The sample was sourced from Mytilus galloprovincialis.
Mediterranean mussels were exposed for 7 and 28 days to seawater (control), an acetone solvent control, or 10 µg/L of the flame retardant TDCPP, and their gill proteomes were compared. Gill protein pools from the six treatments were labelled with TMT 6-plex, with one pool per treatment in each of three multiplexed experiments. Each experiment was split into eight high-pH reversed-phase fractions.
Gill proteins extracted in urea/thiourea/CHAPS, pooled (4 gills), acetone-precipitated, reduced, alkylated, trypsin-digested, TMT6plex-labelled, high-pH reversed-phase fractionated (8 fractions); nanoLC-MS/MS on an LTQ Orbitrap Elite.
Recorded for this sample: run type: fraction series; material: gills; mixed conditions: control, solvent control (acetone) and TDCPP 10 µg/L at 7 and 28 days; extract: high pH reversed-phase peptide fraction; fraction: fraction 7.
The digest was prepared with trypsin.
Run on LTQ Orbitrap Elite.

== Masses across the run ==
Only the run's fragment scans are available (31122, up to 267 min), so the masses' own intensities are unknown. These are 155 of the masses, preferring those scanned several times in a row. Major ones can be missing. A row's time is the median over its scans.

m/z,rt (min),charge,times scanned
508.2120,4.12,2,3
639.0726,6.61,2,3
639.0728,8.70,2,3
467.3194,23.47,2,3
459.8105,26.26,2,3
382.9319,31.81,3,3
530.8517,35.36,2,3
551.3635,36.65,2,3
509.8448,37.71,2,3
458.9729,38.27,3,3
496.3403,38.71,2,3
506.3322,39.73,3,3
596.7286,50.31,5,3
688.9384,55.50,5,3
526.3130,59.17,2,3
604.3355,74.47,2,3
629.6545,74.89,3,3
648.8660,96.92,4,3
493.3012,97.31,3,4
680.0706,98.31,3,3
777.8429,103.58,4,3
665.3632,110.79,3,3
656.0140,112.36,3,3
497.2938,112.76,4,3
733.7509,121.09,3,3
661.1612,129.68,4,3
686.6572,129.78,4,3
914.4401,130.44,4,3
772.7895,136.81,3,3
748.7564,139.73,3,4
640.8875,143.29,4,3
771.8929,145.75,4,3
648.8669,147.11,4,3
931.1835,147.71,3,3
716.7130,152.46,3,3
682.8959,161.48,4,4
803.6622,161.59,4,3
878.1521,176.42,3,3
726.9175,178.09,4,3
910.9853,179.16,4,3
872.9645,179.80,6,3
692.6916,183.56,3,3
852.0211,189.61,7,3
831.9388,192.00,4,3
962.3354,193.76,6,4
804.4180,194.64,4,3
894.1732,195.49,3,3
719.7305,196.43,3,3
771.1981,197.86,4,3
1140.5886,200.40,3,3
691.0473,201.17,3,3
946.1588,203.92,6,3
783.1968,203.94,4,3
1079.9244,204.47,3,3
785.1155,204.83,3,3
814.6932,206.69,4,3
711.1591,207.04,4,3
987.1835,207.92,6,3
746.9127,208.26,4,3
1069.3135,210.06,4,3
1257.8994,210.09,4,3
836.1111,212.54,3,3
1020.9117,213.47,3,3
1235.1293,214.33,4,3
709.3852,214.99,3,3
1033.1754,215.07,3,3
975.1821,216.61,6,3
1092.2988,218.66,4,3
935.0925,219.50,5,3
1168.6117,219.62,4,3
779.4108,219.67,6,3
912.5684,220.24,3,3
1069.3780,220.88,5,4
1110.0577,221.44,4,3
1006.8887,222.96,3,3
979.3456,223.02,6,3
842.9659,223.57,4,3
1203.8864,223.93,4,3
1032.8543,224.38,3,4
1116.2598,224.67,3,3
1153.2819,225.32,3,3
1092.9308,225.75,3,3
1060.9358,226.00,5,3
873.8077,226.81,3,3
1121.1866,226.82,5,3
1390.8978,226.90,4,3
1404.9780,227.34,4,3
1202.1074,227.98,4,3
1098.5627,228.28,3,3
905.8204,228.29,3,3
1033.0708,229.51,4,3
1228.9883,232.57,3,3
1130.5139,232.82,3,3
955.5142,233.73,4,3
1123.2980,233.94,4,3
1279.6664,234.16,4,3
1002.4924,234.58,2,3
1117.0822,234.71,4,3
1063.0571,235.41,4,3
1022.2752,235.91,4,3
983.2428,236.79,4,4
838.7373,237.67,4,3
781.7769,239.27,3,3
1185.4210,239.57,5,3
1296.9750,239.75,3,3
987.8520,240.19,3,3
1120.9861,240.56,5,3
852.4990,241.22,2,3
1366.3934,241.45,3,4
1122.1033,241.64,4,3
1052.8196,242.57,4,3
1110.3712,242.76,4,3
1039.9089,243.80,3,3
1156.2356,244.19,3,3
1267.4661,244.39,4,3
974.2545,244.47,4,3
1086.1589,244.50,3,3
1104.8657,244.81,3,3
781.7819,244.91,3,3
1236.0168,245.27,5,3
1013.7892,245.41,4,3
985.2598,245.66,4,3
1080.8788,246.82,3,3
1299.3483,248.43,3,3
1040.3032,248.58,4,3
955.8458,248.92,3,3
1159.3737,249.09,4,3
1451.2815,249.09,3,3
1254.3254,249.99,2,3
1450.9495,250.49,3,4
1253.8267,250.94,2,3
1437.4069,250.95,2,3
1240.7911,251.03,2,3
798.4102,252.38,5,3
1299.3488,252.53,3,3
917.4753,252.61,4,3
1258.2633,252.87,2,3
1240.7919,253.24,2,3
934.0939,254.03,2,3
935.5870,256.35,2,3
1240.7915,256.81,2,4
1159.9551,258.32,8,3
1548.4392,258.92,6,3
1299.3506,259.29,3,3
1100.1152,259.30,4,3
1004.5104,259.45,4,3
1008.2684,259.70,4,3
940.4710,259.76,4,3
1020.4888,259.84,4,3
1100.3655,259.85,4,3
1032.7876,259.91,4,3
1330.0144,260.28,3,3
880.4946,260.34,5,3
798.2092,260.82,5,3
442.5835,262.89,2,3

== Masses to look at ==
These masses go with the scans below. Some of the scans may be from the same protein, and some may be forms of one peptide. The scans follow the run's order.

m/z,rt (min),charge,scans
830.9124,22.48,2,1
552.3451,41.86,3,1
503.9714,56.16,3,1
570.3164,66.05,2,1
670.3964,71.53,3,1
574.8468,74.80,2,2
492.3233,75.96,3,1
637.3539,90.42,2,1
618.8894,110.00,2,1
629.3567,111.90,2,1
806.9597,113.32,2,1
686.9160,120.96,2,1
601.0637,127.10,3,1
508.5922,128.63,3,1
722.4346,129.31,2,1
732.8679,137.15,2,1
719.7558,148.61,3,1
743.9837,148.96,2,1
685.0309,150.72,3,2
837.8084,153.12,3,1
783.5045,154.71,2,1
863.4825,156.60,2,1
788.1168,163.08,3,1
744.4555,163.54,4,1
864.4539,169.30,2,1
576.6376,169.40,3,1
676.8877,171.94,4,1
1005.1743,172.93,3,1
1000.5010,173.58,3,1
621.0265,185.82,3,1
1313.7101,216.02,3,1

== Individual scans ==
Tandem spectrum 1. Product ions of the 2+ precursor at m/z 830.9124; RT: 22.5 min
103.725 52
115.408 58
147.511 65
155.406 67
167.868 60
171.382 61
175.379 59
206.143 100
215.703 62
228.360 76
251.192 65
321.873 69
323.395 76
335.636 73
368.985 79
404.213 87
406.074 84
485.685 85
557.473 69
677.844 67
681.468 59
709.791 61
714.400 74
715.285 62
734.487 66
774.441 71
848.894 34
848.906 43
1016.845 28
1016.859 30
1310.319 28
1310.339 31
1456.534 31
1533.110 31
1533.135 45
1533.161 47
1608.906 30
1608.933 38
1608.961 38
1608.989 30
Ions assigned: -
Possible identities: no peptide assigned

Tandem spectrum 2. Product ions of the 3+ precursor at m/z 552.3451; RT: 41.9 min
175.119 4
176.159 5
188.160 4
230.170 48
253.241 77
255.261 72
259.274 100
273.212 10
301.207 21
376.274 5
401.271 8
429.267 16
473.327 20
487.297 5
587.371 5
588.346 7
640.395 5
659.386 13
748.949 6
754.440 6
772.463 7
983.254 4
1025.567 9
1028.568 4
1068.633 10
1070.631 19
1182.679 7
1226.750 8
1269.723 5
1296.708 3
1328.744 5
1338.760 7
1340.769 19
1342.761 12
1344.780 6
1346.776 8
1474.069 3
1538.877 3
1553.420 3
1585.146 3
Ions assigned: 376.274 (y1 +K[TMT6plex]); 473.327 (y2 +P); 587.371 (y3 +N); 1226.750 (y8); 301.207 (b1 +[TMT6plex]-A); 429.267 (b2 +Q); 1182.679 (b8); 273.212 (a1); 401.271 (a2); 230.170 (cleaved tag)
Possible identities:
- [TMT6plex]-AQPAGGK[TMT6plex]NPK[TMT6plex], probability 99%
From: Cilia- and flagella-associated protein 46 (MGAL_10B045638, A0A8B6CHP5)

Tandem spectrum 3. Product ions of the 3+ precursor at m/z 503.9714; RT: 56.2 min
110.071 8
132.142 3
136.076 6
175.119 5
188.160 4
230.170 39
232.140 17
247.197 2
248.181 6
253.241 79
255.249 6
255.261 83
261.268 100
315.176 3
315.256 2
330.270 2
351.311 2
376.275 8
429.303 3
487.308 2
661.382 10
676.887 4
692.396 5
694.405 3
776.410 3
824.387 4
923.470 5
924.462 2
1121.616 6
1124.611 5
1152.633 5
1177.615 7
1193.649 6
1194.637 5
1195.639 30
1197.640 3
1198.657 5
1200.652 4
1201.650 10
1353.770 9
Ions assigned: 376.275 (y1 +K[TMT6plex]); 661.382 (y5); 776.410 (y6 +D); 923.470 (y7 +F); 230.170 (cleaved tag)
Possible identities:
- [TMT6plex]-K[TMT6plex]FDGGGNK[TMT6plex], probability 90%
From: Putative transcription factor (MGAL_10B005941, A0A8B6G567)

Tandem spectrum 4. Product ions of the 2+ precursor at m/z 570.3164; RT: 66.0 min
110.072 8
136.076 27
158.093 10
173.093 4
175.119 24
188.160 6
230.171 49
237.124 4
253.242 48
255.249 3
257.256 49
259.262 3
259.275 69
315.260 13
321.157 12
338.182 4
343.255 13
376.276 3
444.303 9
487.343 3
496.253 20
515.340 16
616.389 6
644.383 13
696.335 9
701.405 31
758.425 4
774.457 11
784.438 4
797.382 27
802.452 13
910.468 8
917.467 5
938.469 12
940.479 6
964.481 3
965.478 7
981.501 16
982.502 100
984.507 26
Ions assigned: 175.119 (y1 +R); 338.182 (y2 +Y); 496.253 (y4 +GT); 696.335 (y6 +AE); 797.382 (y7 +T); 343.255 (b1 +[TMT6plex]-L); 444.303 (b2 +T); 515.340 (b3 +A); 644.383 (b4 +E); 701.405 (b5 +G); 802.452 (b6 +T); 158.093 (y1-NH3); 321.157 (y2-NH3); 784.438 (b6-H2O); 315.260 (a1); 487.343 (a3); 616.389 (a4); 774.457 (a6); 136.076 (immonium Y); 230.171 (cleaved tag)
Possible identities:
- [TMT6plex]-LTAEGTYR, probability 99%
From: Dynein axonemal light chain 1 (MGAL_10B006083, A0A8B6GI86)

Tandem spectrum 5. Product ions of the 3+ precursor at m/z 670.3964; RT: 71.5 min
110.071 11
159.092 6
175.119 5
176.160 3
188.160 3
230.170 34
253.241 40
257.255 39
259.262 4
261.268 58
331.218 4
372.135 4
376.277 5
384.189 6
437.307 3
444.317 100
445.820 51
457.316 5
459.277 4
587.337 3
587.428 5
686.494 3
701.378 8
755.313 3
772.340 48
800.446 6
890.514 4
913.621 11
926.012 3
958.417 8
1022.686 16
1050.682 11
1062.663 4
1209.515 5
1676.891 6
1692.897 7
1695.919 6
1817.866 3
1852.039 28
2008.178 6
Ions assigned: 376.277 (y1 +K[TMT6plex]); 1062.663 (y5); 331.218 (b1 +[TMT6plex]-T); 459.277 (b2 +Q); 587.337 (b3 +Q); 701.378 (b4 +N); 800.446 (b5 +V); 230.170 (cleaved tag)
Possible identities:
- [TMT6plex]-TQQNVFNNTK[TMT6plex]K[TMT6plex], probability 90%
From: Uncharacterized protein (MGAL_10B081404, A0A8B6EUJ0)

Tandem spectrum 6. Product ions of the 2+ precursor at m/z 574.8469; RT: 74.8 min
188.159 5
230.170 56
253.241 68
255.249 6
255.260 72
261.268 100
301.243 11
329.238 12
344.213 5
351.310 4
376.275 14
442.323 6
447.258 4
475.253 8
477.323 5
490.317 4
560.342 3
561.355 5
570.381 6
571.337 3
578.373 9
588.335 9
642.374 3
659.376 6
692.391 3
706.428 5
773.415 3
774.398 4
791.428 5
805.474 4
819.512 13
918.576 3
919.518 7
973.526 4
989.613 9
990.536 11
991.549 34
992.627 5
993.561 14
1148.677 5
Ions assigned: 376.275 (y1 +K[TMT6plex]); 490.317 (y2 +N); 561.355 (y3 +A); 805.474 (y5 +ML); 344.213 (b2 +[TMT6plex]-GG); 475.253 (b3 +M); 588.335 (b4 +L); 659.376 (b5 +A); 773.415 (b6 +N); 447.258 (a3); 560.342 (a4); 1148.677 (parent); 230.170 (cleaved tag)
Possible identities:
- [TMT6plex]-GGMLANK[TMT6plex], probability 90%
From: Prolyl endopeptidase (MGAL_10B066831, A0A8B6BMG3)

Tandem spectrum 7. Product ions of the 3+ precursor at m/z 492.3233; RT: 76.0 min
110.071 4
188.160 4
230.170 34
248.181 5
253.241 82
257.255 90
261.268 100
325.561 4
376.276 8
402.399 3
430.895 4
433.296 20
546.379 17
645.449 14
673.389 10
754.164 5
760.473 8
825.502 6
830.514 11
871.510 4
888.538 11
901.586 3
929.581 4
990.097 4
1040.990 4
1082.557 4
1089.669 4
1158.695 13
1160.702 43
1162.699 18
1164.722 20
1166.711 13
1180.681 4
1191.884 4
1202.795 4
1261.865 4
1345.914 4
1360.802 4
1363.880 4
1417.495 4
Ions assigned: 376.276 (y1 +K[TMT6plex]); 433.296 (y2 +G); 546.379 (y3 +L); 645.449 (y4 +V); 760.473 (y5 +D); 888.538 (y6 +Q); 830.514 (b3 +[TMT6plex]-K[TMT6plex]QD); 929.581 (b4 +V); 871.510 (y6-NH3); 901.586 (a4); 230.170 (cleaved tag)
Possible identities:
- [TMT6plex]-K[TMT6plex]QDVLGK[TMT6plex], probability 98%
From: Nuclear migration protein nudC (MGAL_10B074680, A0A8B6GXZ3)

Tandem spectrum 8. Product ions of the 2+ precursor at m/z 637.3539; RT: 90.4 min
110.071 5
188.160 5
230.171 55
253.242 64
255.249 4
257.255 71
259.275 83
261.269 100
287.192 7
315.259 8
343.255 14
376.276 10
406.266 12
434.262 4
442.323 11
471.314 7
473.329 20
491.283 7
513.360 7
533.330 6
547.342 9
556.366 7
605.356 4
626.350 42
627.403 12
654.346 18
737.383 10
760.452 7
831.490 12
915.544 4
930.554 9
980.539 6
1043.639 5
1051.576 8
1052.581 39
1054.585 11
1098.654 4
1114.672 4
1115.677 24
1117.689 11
Ions assigned: 376.276 (y1 +K[TMT6plex]); 473.329 (y2 +P); 287.192 (b1 +[TMT6plex]-G); 434.262 (b2 +F); 491.283 (b3 +G); 654.346 (b4 +Y); 556.366 (y3-CH4SO); 737.383 (b5-CH4SO); 406.266 (a2); 626.350 (a4); 605.356 (parent-CH4SO 2+); 230.171 (cleaved tag)
Possible identities:
- [TMT6plex]-GFGYM[Oxidation]PK[TMT6plex], probability 90%
From: Coronin-1B/1C/6 (MGAL_10B050757, A0A8B6EMU2)

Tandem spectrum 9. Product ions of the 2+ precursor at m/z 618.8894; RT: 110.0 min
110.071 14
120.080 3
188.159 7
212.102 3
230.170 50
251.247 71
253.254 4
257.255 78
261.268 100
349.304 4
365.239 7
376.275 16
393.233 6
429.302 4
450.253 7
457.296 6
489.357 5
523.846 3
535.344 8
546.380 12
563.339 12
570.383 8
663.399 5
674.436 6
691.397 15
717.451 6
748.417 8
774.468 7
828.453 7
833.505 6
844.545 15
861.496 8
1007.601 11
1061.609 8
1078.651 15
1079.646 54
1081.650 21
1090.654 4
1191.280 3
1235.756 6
Ions assigned: 376.275 (y1 +K[TMT6plex]); 489.357 (y2 +L); 546.380 (y3 +G); 674.436 (y4 +Q); 844.545 (y6 +GL); 393.233 (b1 +[TMT6plex]-Y); 450.253 (b2 +G); 563.339 (b3 +L); 691.397 (b4 +Q); 748.417 (b5 +G); 861.496 (b6 +L); 365.239 (a1); 535.344 (a3); 663.399 (a4); 833.505 (a6); 230.170 (cleaved tag)
Possible identities:
- [TMT6plex]-YGLQGLK[TMT6plex], probability 99%
From: DnaJ homolog subfamily A member 2 (MGAL_10B049415, A0A8B6CJG7)

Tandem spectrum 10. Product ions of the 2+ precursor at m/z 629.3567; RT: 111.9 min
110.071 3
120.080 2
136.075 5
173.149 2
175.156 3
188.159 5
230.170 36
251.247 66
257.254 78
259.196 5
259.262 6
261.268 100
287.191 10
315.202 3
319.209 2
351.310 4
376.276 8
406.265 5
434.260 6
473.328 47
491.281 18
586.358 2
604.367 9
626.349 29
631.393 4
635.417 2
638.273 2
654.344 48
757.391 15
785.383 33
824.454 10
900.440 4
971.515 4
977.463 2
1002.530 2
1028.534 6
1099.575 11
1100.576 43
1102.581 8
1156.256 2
Against scan 8, this peptide measures about 15.99 Da lighter. Recurring here: scan 8's b1, b2, b3, b4, y1 and y2.
Ions assigned: 376.276 (y1 +K[TMT6plex]); 473.328 (y2 +P); 604.367 (y3 +M); 824.454 (y5 +GY); 971.515 (y6 +F); 287.191 (b1 +[TMT6plex]-G); 434.260 (b2 +F); 491.281 (b3 +G); 654.344 (b4 +Y); 785.383 (b5 +M); 586.358 (y3-H2O); 259.196 (a1); 406.265 (a2); 626.349 (a4); 757.391 (a5); 120.080 (immonium F); 136.075 (immonium Y); 230.170 (cleaved tag)
Possible identities:
- [TMT6plex]-GFGYMPK[TMT6plex], probability 99%
From: Coronin-1B/1C/6 (MGAL_10B050757, A0A8B6EMU2)

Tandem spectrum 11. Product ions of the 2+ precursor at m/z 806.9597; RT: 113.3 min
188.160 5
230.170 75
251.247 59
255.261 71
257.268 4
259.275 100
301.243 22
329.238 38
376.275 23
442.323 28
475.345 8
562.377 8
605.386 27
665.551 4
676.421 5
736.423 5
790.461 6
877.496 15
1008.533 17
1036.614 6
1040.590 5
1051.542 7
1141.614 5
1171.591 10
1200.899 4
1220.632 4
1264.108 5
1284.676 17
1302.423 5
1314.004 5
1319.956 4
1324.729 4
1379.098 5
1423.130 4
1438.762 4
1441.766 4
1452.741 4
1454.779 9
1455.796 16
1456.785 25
Ions assigned: 376.275 (y1 +K[TMT6plex]); 475.345 (y2 +V); 562.377 (y3 +S); 676.421 (y4 +N); 790.461 (y5 +N); 877.496 (y6 +S); 1008.533 (y7 +M); 1171.591 (y8 +Y); 1284.676 (y9 +L); 329.238 (b1 +[TMT6plex]-V); 442.323 (b2 +L); 605.386 (b3 +Y); 736.423 (b4 +M); 1051.542 (b7 +SNN); 1220.632 (b9-NH3); 301.243 (a1); 230.170 (cleaved tag)
Possible identities:
- [TMT6plex]-VLYMSNNSVK[TMT6plex], probability 99%
From: Dynein axonemal light chain 1 (MGAL_10B006083, A0A8B6GI86)

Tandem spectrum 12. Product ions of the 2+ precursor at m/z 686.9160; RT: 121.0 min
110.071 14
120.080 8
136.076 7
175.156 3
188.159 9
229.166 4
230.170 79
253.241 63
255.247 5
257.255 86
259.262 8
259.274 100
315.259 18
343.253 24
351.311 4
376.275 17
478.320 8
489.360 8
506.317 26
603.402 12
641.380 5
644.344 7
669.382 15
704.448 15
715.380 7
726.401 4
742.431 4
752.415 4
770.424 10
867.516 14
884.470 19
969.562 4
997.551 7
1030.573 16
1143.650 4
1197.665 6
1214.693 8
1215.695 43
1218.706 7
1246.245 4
Ions assigned: 376.275 (y1 +K[TMT6plex]); 489.360 (y2 +L); 603.402 (y3 +N); 704.448 (y4 +T); 867.516 (y5 +Y); 1030.573 (y6 +Y); 343.253 (b1 +[TMT6plex]-L); 506.317 (b2 +Y); 669.382 (b3 +Y); 770.424 (b4 +T); 884.470 (b5 +N); 997.551 (b6 +L); 752.415 (b4-H2O); 315.259 (a1); 478.320 (a2); 641.380 (a3); 742.431 (a4); 969.562 (a6); 136.076 (immonium Y); 230.170 (cleaved tag)
Possible identities:
- [TMT6plex]-LYYTNLK[TMT6plex], probability 99%
From: Prolyl endopeptidase (MGAL_10B066831, A0A8B6BMG3)

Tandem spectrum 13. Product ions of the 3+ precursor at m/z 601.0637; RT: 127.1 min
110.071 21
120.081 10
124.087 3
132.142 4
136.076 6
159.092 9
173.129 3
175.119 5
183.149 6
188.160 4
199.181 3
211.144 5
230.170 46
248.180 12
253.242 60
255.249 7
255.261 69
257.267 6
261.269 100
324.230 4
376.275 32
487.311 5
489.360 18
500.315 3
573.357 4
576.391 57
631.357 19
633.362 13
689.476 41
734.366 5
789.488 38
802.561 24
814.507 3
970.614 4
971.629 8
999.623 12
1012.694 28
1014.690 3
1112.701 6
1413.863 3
Ions assigned: 376.275 (y1 +K[TMT6plex]); 489.360 (y2 +L); 576.391 (y3 +S); 689.476 (y4 +I); 802.561 (y5 +L); 1012.694 (y7 +PI); 789.488 (b3 +[TMT6plex]-K[TMT6plex]SD); 999.623 (b5 +PI); 500.315 (b5 2+); 1112.701 (b6 +L); 971.629 (a5); 324.230 (internal-PIL); 230.170 (cleaved tag)
Possible identities:
- [TMT6plex]-K[TMT6plex]SDPILISLK[TMT6plex], probability 99%
From: Coronin-1B/1C/6 (MGAL_10B050757, A0A8B6EMU2)

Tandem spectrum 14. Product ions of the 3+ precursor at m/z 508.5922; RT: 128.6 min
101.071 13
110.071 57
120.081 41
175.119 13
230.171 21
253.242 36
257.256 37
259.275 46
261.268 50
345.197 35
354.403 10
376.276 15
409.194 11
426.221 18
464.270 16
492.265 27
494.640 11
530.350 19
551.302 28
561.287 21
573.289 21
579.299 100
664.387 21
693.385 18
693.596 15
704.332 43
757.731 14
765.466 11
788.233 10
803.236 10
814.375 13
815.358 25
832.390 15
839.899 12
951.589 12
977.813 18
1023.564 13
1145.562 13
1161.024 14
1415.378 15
Ions assigned: 175.119 (y1 +R); 426.221 (y3 +NH); 573.289 (y4 +F); 704.332 (y5 +M); 832.390 (y6 +Q); 345.197 (b1 +[TMT6plex]-D); 492.265 (b2 +F); 579.299 (b3 +S); 409.194 (y3-NH3); 815.358 (y6-NH3); 561.287 (b3-H2O); 464.270 (a2); 551.302 (a3); 101.071 (immonium Q); 110.071 (immonium H); 120.081 (immonium F); 230.171 (cleaved tag)
Possible identities:
- [TMT6plex]-DFSLQMFNHR, probability 99%
From: Cilia- and flagella-associated protein 46 (MGAL_10B045638, A0A8B6CHP5)

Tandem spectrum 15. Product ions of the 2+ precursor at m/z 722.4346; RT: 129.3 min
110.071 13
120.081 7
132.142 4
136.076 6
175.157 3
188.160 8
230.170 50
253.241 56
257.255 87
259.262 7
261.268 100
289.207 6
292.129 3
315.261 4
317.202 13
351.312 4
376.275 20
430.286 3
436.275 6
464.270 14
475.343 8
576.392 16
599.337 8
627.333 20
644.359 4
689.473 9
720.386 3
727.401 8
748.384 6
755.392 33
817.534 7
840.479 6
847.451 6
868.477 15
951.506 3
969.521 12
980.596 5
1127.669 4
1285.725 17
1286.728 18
Ions assigned: 376.275 (y1 +K[TMT6plex]); 475.343 (y2 +V); 576.392 (y3 +T); 689.473 (y4 +I); 817.534 (y5 +Q); 980.596 (y6 +Y); 1127.669 (y7 +F); 317.202 (b1 +[TMT6plex]-S); 464.270 (b2 +F); 627.333 (b3 +Y); 755.392 (b4 +Q); 868.477 (b5 +I); 969.521 (b6 +T); 951.506 (b6-H2O); 289.207 (a1); 436.275 (a2); 599.337 (a3); 727.401 (a4); 840.479 (a5); 120.081 (immonium F); 136.076 (immonium Y); 230.170 (cleaved tag)
Possible identities:
- [TMT6plex]-SFYQITVK[TMT6plex], probability 99%
From: Protocadherin Fat 4 (MGAL_10B034326, A0A8B6E396)

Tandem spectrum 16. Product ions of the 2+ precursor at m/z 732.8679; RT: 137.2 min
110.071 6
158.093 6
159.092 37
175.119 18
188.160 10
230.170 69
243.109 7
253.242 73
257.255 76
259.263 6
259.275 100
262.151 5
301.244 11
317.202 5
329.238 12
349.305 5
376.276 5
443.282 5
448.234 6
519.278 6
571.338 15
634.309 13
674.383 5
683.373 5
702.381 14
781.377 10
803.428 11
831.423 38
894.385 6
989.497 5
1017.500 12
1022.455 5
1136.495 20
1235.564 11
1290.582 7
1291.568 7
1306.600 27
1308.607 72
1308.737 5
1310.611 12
Ions assigned: 175.119 (y1 +R); 262.151 (y2 +S); 448.234 (y3 +W); 634.309 (y4 +W); 894.385 (y6 +ME); 1022.455 (y7 +Q); 1136.495 (y8 +N); 329.238 (b1 +[TMT6plex]-V); 443.282 (b2 +N); 571.338 (b3 +Q); 702.381 (b4 +M); 831.423 (b5 +E); 1017.500 (b6 +W); 158.093 (y1-NH3); 301.244 (a1); 674.383 (a4); 803.428 (a5); 159.092 (immonium W); 230.170 (cleaved tag)
Possible identities:
- [TMT6plex]-VNQMEWWSR, probability 99%
From: Nuclear migration protein nudC (MGAL_10B074680, A0A8B6GXZ3)

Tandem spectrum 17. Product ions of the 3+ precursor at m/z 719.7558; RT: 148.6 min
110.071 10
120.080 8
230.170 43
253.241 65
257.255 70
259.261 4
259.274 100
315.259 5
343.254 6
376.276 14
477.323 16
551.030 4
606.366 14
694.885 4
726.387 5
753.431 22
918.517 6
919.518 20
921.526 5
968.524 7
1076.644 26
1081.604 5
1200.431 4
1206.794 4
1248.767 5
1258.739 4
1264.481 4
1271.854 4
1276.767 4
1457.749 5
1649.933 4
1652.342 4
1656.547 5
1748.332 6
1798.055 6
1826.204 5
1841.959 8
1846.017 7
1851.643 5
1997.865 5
Ions assigned: 376.276 (y1 +K[TMT6plex]); 477.323 (y2 +T); 606.366 (y3 +E); 753.431 (y4 +F); 968.524 (y6 +SQ); 1081.604 (y7 +L); 1457.749 (y10 +NFD); 343.254 (b1 +[TMT6plex]-I); 1076.644 (b5); 1276.767 (b7 +LS); 315.259 (a1); 1248.767 (a7); 120.080 (immonium F); 230.170 (cleaved tag)
Possible identities:
- [TMT6plex]-IK[TMT6plex]NFDLSQFETK[TMT6plex], probability 99%
From: Prolyl endopeptidase (MGAL_10B066831, A0A8B6BMG3)

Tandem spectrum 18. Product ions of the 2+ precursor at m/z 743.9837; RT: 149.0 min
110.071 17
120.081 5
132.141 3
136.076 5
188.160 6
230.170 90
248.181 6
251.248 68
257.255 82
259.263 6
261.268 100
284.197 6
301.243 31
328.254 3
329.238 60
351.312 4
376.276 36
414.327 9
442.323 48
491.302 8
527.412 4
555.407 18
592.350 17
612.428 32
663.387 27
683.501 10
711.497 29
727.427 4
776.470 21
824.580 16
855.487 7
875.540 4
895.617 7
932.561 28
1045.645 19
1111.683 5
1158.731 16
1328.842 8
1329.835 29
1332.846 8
Ions assigned: 376.276 (y1 +K[TMT6plex]); 491.302 (y2 +D); 592.350 (y3 +T); 663.387 (y4 +A); 776.470 (y5 +I); 875.540 (y6 +V); 932.561 (y7 +G); 1045.645 (y8 +I); 1158.731 (y9 +I); 329.238 (b1 +[TMT6plex]-V); 442.323 (b2 +I); 555.407 (b3 +I); 612.428 (b4 +G); 711.497 (b5 +V); 824.580 (b6 +I); 895.617 (b7 +A); 1111.683 (b9 +TD); 301.243 (a1); 414.327 (a2); 527.412 (a3); 683.501 (a5); 284.197 (internal-IIG); 230.170 (cleaved tag)
Possible identities:
- [TMT6plex]-VIIGVIATDK[TMT6plex], probability 99%
From: Protocadherin Fat 4 (MGAL_10B034326, A0A8B6E396)

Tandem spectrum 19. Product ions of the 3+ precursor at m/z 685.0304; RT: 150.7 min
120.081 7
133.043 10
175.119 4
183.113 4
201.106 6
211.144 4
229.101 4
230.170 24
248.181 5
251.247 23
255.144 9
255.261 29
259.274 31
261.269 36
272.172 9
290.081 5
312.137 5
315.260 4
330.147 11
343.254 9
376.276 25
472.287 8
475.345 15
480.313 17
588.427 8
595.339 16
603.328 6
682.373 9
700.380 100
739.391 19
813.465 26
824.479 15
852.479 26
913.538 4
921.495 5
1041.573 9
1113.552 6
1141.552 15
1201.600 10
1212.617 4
Ions assigned: 175.119 (y1 +R); 272.172 (y2 +P); 472.287 (y4 +TV); 603.328 (y5 +M); 700.380 (y6 +P); 813.465 (y7 +I); 1041.573 (y9 +EV); 1201.600 (y10 +C[Carbamidomethyl]); 343.254 (b1 +[TMT6plex]-L); 480.313 (b2 +H); 595.339 (b3 +N[Deamidated]); 682.373 (b4 +S); 739.391 (b5 +G); 852.479 (b6 +L); 1141.552 (b8 +C[Carbamidomethyl]E); 255.144 (y2-NH3); 315.260 (a1); 824.479 (a6); 1113.552 (a8); 201.106 (internal-PM-CO); 211.144 (internal-IP); 229.101 (internal-PM); 290.081 (internal-C[Carbamidomethyl]E); 312.137 (internal-PMT-H2O); 330.147 (internal-PMT); 133.043 (immonium C(cam)); 230.170 (cleaved tag)
Possible identities:
- [TMT6plex]-LHN[Deamidated]SGLC[Carbamidomethyl]EVIPMTVPR, probability 99%
From: Coronin-1B/1C/6 (MGAL_10B050757, A0A8B6EMU2)

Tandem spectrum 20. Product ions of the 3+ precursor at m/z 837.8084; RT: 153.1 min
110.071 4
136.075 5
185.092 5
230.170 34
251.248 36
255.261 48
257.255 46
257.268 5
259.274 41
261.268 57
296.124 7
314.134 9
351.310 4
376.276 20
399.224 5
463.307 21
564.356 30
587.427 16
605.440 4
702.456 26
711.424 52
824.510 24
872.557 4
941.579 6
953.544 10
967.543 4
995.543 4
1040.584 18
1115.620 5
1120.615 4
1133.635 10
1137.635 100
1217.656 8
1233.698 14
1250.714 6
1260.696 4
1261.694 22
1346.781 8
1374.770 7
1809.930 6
Ions assigned: 376.276 (y1 +K[TMT6plex]); 463.307 (y2 +S); 564.356 (y3 +T); 711.424 (y4 +F); 824.510 (y5 +L); 953.544 (y6 +E); 1040.584 (y7 +S); 1137.635 (y8 +P); 1250.714 (y9 +L); 587.427 (b1 +[TMT6plex]-K[TMT6plex]); 702.456 (b2 +N[Deamidated]); 872.557 (b4 +GL); 1133.635 (b6 +C[Carbamidomethyl]T); 1261.694 (b7 +Q); 1374.770 (b8 +L); 1120.615 (y8-NH3); 1233.698 (y9-NH3); 1115.620 (b6-H2O); 1346.781 (a8); 185.092 (internal-PS); 296.124 (internal-PSE-H2O); 314.134 (internal-PSE); 230.170 (cleaved tag)
Possible identities:
- [TMT6plex]-K[TMT6plex]N[Deamidated]GLC[Carbamidomethyl]TQLPSELFTSK[TMT6plex], probability 99%
From: a variant or close relative of Protocadherin Fat 4 (MGAL_10B034326, A0A8B6E396)

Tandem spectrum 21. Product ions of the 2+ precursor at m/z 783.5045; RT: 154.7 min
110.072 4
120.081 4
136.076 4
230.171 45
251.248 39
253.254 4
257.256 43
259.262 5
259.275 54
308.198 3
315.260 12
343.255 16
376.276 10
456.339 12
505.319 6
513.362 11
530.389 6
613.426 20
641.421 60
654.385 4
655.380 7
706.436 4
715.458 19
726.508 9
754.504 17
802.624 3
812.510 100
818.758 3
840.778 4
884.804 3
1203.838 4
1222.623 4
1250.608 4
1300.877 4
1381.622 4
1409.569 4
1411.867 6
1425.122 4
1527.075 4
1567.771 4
Ions assigned: 376.276 (y1 +K[TMT6plex]); 505.319 (y2 +E); 715.458 (y4 +PI); 812.510 (y5 +P); 343.255 (b1 +[TMT6plex]-L); 456.339 (b2 +L); 513.362 (b3 +G); 641.421 (b4 +Q); 754.504 (b5 +I); 315.260 (a1); 613.426 (a4); 726.508 (a5); 308.198 (internal-IPP); 230.171 (cleaved tag)
Possible identities:
- [TMT6plex]-LLGQIPPIEK[TMT6plex], probability 99%
From: Dynein axonemal light chain 1 (MGAL_10B006083, A0A8B6GI86)

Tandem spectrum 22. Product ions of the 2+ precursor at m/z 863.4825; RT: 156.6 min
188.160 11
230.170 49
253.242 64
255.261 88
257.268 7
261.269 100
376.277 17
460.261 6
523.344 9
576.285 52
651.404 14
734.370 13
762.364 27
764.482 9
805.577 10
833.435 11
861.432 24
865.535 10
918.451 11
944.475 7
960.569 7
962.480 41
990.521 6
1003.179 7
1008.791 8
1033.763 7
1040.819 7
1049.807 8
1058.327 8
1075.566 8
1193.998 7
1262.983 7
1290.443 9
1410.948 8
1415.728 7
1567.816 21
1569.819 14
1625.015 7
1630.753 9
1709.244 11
Ions assigned: 376.277 (y1 +K[TMT6plex]); 523.344 (y2 +F); 651.404 (y3 +Q); 764.482 (y4 +I); 865.535 (y5 +T); 576.285 (b4); 762.364 (b5 +W); 861.432 (b6 +V); 962.480 (b7 +T); 1075.566 (b8 +I); 944.475 (b7-H2O); 734.370 (a5); 833.435 (a6); 230.170 (cleaved tag)
Possible identities:
- [TMT6plex]-SGSDWVTIQFK[TMT6plex], probability 99%
From: Prolyl endopeptidase (MGAL_10B066831, A0A8B6BMG3)

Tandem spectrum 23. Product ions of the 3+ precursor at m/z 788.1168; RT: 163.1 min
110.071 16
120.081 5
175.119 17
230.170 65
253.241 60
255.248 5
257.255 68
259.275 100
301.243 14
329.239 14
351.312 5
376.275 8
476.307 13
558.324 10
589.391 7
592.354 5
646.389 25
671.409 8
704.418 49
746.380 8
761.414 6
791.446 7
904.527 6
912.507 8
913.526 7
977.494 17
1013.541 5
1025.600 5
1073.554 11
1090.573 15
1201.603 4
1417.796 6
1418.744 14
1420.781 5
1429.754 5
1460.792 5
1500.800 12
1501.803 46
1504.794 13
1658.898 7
Ions assigned: 175.119 (y1 +R); 646.389 (y6); 761.414 (y7 +D); 977.494 (y9 +SE); 1090.573 (y10 +L); 329.239 (b1 +[TMT6plex]-V); 476.307 (b2 +F); 589.391 (b3 +L); 704.418 (b4 +D); 1073.554 (y10-NH3); 301.243 (a1); 120.081 (immonium F); 230.170 (cleaved tag)
Possible identities:
- [TMT6plex]-VFLDPNK[TMT6plex]LSEDGTISLR, probability 99%
From: Prolyl endopeptidase (MGAL_10B066831, A0A8B6BMG3)

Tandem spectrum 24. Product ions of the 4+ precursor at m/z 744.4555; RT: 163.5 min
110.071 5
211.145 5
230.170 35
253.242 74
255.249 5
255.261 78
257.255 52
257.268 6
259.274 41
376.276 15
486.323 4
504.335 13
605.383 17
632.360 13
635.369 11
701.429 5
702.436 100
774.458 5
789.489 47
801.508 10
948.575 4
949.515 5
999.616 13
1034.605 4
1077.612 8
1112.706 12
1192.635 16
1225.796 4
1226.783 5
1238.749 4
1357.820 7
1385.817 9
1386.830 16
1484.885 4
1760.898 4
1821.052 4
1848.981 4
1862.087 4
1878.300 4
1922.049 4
Compared with scan 13, this peptide measures about 1173.62 Da heavier. Shared peaks include scan 13's b3, b5, b6 and y1.
Ions assigned: 376.276 (y1 +K[TMT6plex]); 504.335 (y2 +Q); 605.383 (y3 +T); 702.436 (y4 +P); 801.508 (y5 +V); 948.575 (y6 +F); 1077.612 (y7 +E); 1192.635 (y8 +D); 789.489 (b3 +[TMT6plex]-K[TMT6plex]SD); 999.616 (b5 +PI); 1112.706 (b6 +L); 1225.796 (b7 +I); 486.323 (y2-H2O); 230.170 (cleaved tag)
Possible identities:
- [TMT6plex]-K[TMT6plex]SDPILISLK[TMT6plex]DEFVPTQK[TMT6plex], probability 99%
From: Coronin-1B/1C/6 (MGAL_10B050757, A0A8B6EMU2)

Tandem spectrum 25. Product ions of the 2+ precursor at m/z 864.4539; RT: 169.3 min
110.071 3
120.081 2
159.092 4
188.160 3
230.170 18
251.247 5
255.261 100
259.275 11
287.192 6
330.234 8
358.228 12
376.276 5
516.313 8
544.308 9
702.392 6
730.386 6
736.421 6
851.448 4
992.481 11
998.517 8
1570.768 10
Ions assigned: 376.276 (y1 +K[TMT6plex]); 736.421 (y4 +TC[Carbamidomethyl]V); 851.448 (y5 +D); 998.517 (y6 +F); 287.192 (b1 +[TMT6plex]-G); 358.228 (b2 +A); 544.308 (b3 +W); 730.386 (b4 +W); 992.481 (b6 +FD); 330.234 (a2); 516.313 (a3); 702.392 (a4); 120.081 (immonium F); 159.092 (immonium W); 230.170 (cleaved tag)
Possible identities:
- [TMT6plex]-GAWWFDTC[Carbamidomethyl]VK[TMT6plex], probability 99%
From: Fibrinogen-related protein (FREP_G1.8, E5KXF1)

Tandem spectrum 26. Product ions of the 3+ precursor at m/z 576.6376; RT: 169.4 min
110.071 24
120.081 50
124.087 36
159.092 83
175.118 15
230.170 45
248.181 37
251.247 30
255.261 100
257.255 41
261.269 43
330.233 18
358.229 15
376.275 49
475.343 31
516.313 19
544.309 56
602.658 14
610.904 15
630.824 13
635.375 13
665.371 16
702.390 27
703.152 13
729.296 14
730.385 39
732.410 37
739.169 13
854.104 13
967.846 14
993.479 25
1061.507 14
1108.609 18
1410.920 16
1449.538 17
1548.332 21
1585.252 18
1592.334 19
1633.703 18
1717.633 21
Same neutral mass as scan 25, at another charge and at about the same time. Recurring here: scan 25's b2, b3, b4 and y1.
Ions assigned: 376.275 (y1 +K[TMT6plex]); 475.343 (y2 +V); 635.375 (y3 +C[Carbamidomethyl]); 358.229 (b2 +[TMT6plex]-GA); 544.309 (b3 +W); 730.385 (b4 +W); 330.233 (a2); 516.313 (a3); 702.390 (a4); 120.081 (immonium F); 159.092 (immonium W); 230.170 (cleaved tag)
Possible identities:
- [TMT6plex]-GAWWFDTC[Carbamidomethyl]VK[TMT6plex], probability 99%
From: Fibrinogen-related protein (FREP_G1.8, E5KXF1)

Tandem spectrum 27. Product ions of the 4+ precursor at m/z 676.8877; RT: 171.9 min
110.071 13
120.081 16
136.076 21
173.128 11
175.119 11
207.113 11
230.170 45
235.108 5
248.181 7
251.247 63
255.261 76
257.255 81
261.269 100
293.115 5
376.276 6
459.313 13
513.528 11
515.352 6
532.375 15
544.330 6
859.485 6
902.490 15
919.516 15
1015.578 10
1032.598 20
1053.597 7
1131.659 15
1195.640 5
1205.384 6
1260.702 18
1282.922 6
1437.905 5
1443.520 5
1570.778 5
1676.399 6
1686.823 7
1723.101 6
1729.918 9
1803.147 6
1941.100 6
Ions assigned: 175.119 (y1 +R); 532.375 (y2 +K[TMT6plex]); 919.516 (y6); 1032.598 (y7 +L); 1131.659 (y8 +V); 1260.702 (y9 +E); 515.352 (y2-NH3); 902.490 (y6-NH3); 1015.578 (y7-NH3); 544.330 (internal-ADK[TMT6plex]); 120.081 (immonium F); 136.076 (immonium Y); 230.170 (cleaved tag)
Possible identities:
- [TMT6plex]-FK[TMT6plex]EISFAYEVLSNADK[TMT6plex]R, probability 90%
From: DnaJ homolog subfamily A member 2 (MGAL_10B049415, A0A8B6CJG7)

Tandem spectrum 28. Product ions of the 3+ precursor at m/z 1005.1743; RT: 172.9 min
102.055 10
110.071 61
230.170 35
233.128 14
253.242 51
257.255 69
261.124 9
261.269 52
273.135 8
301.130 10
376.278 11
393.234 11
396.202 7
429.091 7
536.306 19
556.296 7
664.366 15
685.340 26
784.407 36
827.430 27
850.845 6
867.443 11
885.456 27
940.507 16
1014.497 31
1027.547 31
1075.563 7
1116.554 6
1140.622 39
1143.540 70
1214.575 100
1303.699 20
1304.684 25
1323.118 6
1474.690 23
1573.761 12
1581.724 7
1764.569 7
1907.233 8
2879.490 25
Ions assigned: -
Possible identities: no reliable match

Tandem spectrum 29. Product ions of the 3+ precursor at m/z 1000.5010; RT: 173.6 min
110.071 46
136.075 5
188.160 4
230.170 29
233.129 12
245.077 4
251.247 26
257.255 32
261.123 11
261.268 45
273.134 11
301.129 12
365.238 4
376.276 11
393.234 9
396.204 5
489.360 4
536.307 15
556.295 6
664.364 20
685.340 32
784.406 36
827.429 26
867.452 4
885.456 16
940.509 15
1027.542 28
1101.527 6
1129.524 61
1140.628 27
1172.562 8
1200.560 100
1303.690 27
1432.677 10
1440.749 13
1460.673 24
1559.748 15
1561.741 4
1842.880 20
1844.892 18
Ions assigned: 376.276 (y1 +K[TMT6plex]); 536.307 (y2 +C[Carbamidomethyl]); 664.364 (y3 +Q); 827.429 (y4 +Y); 940.509 (y5 +L); 1027.542 (y6 +S); 1140.628 (y7 +L); 1303.690 (y8 +Y); 1440.749 (y9 +H); 393.234 (b1 +[TMT6plex]-Y); 556.295 (b2 +Y); 685.340 (b3 +E); 784.406 (b4 +V); 885.456 (b5 +T); 1129.524 (b7 +DE); 1200.560 (b8 +A); 1460.673 (b10 +PY); 1559.748 (b11 +V); 867.452 (b5-H2O); 365.238 (a1); 1101.527 (a7); 1172.562 (a8); 1432.677 (a10); 233.129 (internal-PY-CO); 245.077 (internal-DE); 261.123 (internal-PY); 273.134 (internal-HY-CO); 301.129 (internal-HY); 110.071 (immonium H); 136.075 (immonium Y); 230.170 (cleaved tag)
Possible identities:
- [TMT6plex]-YYEVTDEAPYVHYLSLYQC[Carbamidomethyl]K[TMT6plex], probability 99%
From: Coronin-1B/1C/6 (MGAL_10B050757, A0A8B6EMU2)

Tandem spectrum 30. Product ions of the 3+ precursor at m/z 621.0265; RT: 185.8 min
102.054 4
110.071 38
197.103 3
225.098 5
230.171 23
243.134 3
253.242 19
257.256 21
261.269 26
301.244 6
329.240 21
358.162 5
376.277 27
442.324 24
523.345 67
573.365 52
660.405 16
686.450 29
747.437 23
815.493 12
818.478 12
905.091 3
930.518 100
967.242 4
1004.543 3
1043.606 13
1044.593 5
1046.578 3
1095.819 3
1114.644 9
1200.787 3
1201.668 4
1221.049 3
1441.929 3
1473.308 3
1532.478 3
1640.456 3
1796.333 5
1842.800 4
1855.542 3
Ions assigned: 376.277 (y1 +K[TMT6plex]); 523.345 (y2 +F); 660.405 (y3 +H); 747.437 (y4 +S); 818.478 (y5 +A); 1046.578 (y7 +DL); 329.240 (b1 +[TMT6plex]-V); 442.324 (b2 +I); 573.365 (b3 +M); 686.450 (b4 +L); 815.493 (b5 +E); 930.518 (b6 +D); 1043.606 (b7 +L); 1114.644 (b8 +A); 1201.668 (b9 +S); 301.244 (a1); 197.103 (internal-SH-CO); 225.098 (internal-SH); 243.134 (internal-LE); 358.162 (internal-LED); 102.054 (immonium E); 110.071 (immonium H); 230.171 (cleaved tag)
Possible identities:
- [TMT6plex]-VIMLEDLASHFK[TMT6plex], probability 99%
From: DDRGK domain-containing protein 1 (MGAL_10B011146, A0A8B6H208)

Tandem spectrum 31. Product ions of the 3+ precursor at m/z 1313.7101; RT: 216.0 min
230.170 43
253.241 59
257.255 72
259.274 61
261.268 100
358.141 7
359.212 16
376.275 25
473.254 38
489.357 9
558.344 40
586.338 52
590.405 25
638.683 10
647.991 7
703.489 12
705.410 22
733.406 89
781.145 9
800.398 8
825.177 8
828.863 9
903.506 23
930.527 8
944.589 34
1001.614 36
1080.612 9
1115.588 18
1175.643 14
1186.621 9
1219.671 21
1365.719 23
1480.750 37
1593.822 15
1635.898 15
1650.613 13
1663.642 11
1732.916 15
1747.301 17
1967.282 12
Ions assigned: 376.275 (y1 +K[TMT6plex]); 489.357 (y2 +I); 590.405 (y3 +T); 703.489 (y4 +L); 944.589 (y7 +PGS); 1001.614 (y8 +G); 1365.719 (y11 +FGC[Carbamidomethyl]); 1480.750 (y12 +D); 1593.822 (y13 +L); 359.212 (b1 +[TMT6plex]-E); 473.254 (b2 +N); 586.338 (b3 +L); 733.406 (b4 +F); 1635.898 (b10); 1115.588 (b16-NH3 2+); 558.344 (a3); 705.410 (a4); 903.506 (internal-PVGYK[TMT6plex]E); 230.170 (cleaved tag)
Possible identities:
- [TMT6plex]-ENLFPVGYK[TMT6plex]EPDAITNVLDFGC[Carbamidomethyl]GPGSLTIK[TMT6plex], probability 90%
From: Methyltransferase domain-containing protein (MGAL_10B077778, A0A8B6DHM6)

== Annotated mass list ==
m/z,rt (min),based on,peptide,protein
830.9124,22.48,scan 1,no label,-
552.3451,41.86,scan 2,[TMT6plex]-AQPAGGK[TMT6plex]NPK[TMT6plex],Cilia- and flagella-associated protein 46 (A0A8B6CHP5)
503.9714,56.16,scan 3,[TMT6plex]-K[TMT6plex]FDGGGNK[TMT6plex],Putative transcription factor (A0A8B6G567)
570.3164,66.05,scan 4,[TMT6plex]-LTAEGTYR,Dynein axonemal light chain 1 (A0A8B6GI86)
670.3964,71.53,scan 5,[TMT6plex]-TQQNVFNNTK[TMT6plex]K[TMT6plex],Uncharacterized protein (A0A8B6EUJ0)
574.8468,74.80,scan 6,[TMT6plex]-GGMLANK[TMT6plex],Prolyl endopeptidase (A0A8B6BMG3)
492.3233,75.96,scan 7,[TMT6plex]-K[TMT6plex]QDVLGK[TMT6plex],Nuclear migration protein nudC (A0A8B6GXZ3)
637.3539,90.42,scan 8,[TMT6plex]-GFGYM[Oxidation]PK[TMT6plex],Coronin-1B/1C/6 (A0A8B6EMU2)
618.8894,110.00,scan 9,[TMT6plex]-YGLQGLK[TMT6plex],DnaJ homolog subfamily A member 2 (A0A8B6CJG7)
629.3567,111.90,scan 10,[TMT6plex]-GFGYMPK[TMT6plex],Coronin-1B/1C/6 (A0A8B6EMU2)
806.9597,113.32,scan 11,[TMT6plex]-VLYMSNNSVK[TMT6plex],Dynein axonemal light chain 1 (A0A8B6GI86)
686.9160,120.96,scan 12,[TMT6plex]-LYYTNLK[TMT6plex],Prolyl endopeptidase (A0A8B6BMG3)
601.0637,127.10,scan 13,[TMT6plex]-K[TMT6plex]SDPILISLK[TMT6plex],Coronin-1B/1C/6 (A0A8B6EMU2)
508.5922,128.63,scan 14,[TMT6plex]-DFSLQMFNHR,Cilia- and flagella-associated protein 46 (A0A8B6CHP5)
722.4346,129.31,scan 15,[TMT6plex]-SFYQITVK[TMT6plex],Protocadherin Fat 4 (A0A8B6E396)
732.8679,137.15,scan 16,[TMT6plex]-VNQMEWWSR,Nuclear migration protein nudC (A0A8B6GXZ3)
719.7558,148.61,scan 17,[TMT6plex]-IK[TMT6plex]NFDLSQFETK[TMT6plex],Prolyl endopeptidase (A0A8B6BMG3)
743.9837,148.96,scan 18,[TMT6plex]-VIIGVIATDK[TMT6plex],Protocadherin Fat 4 (A0A8B6E396)
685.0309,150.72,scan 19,[TMT6plex]-LHN[Deamidated]SGLC[Carbamidomethyl]EVIPMTVPR,Coronin-1B/1C/6 (A0A8B6EMU2)
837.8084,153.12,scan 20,[TMT6plex]-K[TMT6plex]N[Deamidated]GLC[Carbamidomethyl]TQLPSELFTSK[TMT6plex],a variant or close relative of Protocadherin Fat 4 (A0A8B6E396)
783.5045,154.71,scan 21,[TMT6plex]-LLGQIPPIEK[TMT6plex],Dynein axonemal light chain 1 (A0A8B6GI86)
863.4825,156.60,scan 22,[TMT6plex]-SGSDWVTIQFK[TMT6plex],Prolyl endopeptidase (A0A8B6BMG3)
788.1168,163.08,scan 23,[TMT6plex]-VFLDPNK[TMT6plex]LSEDGTISLR,Prolyl endopeptidase (A0A8B6BMG3)
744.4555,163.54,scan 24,[TMT6plex]-K[TMT6plex]SDPILISLK[TMT6plex]DEFVPTQK[TMT6plex],Coronin-1B/1C/6 (A0A8B6EMU2)
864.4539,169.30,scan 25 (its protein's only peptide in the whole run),[TMT6plex]-GAWWFDTC[Carbamidomethyl]VK[TMT6plex],Fibrinogen-related protein (E5KXF1) (rests on one peptide)
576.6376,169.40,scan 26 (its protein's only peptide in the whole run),[TMT6plex]-GAWWFDTC[Carbamidomethyl]VK[TMT6plex],Fibrinogen-related protein (E5KXF1) (rests on one peptide)
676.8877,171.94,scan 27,[TMT6plex]-FK[TMT6plex]EISFAYEVLSNADK[TMT6plex]R,DnaJ homolog subfamily A member 2 (A0A8B6CJG7)
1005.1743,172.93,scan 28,no label,-
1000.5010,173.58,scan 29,[TMT6plex]-YYEVTDEAPYVHYLSLYQC[Carbamidomethyl]K[TMT6plex],Coronin-1B/1C/6 (A0A8B6EMU2)
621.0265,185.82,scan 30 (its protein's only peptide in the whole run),[TMT6plex]-VIMLEDLASHFK[TMT6plex],DDRGK domain-containing protein 1 (A0A8B6H208) (rests on one peptide)
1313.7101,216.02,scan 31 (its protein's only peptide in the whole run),[TMT6plex]-ENLFPVGYK[TMT6plex]EPDAITNVLDFGC[Carbamidomethyl]GPGSLTIK[TMT6plex],Methyltransferase domain-containing protein (A0A8B6DHM6) (rests on one peptide)

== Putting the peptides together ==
- Scans 2 and 14: 2 peptides of Cilia- and flagella-associated protein 46 (MGAL_10B045638, A0A8B6CHP5). These scans cover residues 2378-2387 and 2563-2572 of its 2877 residues.
- Scans 4, 11 and 21: 3 peptides of Dynein axonemal light chain 1 (MGAL_10B006083, A0A8B6GI86). These scans cover residues 31-40, 120-129 and 157-164 of its 190 residues.
- Scans 6, 12, 17, 22 and 23: 5 peptides of Prolyl endopeptidase (MGAL_10B066831, A0A8B6BMG3). These scans cover residues 111-127, 145-155, 260-266, 426-437 and 516-522 of its 708 residues.
- Scans 7 and 16: 2 peptides of Nuclear migration protein nudC (MGAL_10B074680, A0A8B6GXZ3). These scans cover residues 250-258 and 311-317 of its 333 residues.
- Scans 8, 10, 13, 19, 24 and 29: 5 peptides of Coronin-1B/1C/6 (MGAL_10B050757, A0A8B6EMU2). These scans cover residues 81-100, 105-111, 127-142 and 172-189 of its 303 residues.
- Scans 9 and 27: 2 peptides of DnaJ homolog subfamily A member 2 (MGAL_10B049415, A0A8B6CJG7). These scans cover residues 44-60 and 66-72 of its 367 residues.
- Scans 15, 18 and 20: 3 peptides of Protocadherin Fat 4 (MGAL_10B034326, A0A8B6E396) or of its close relatives.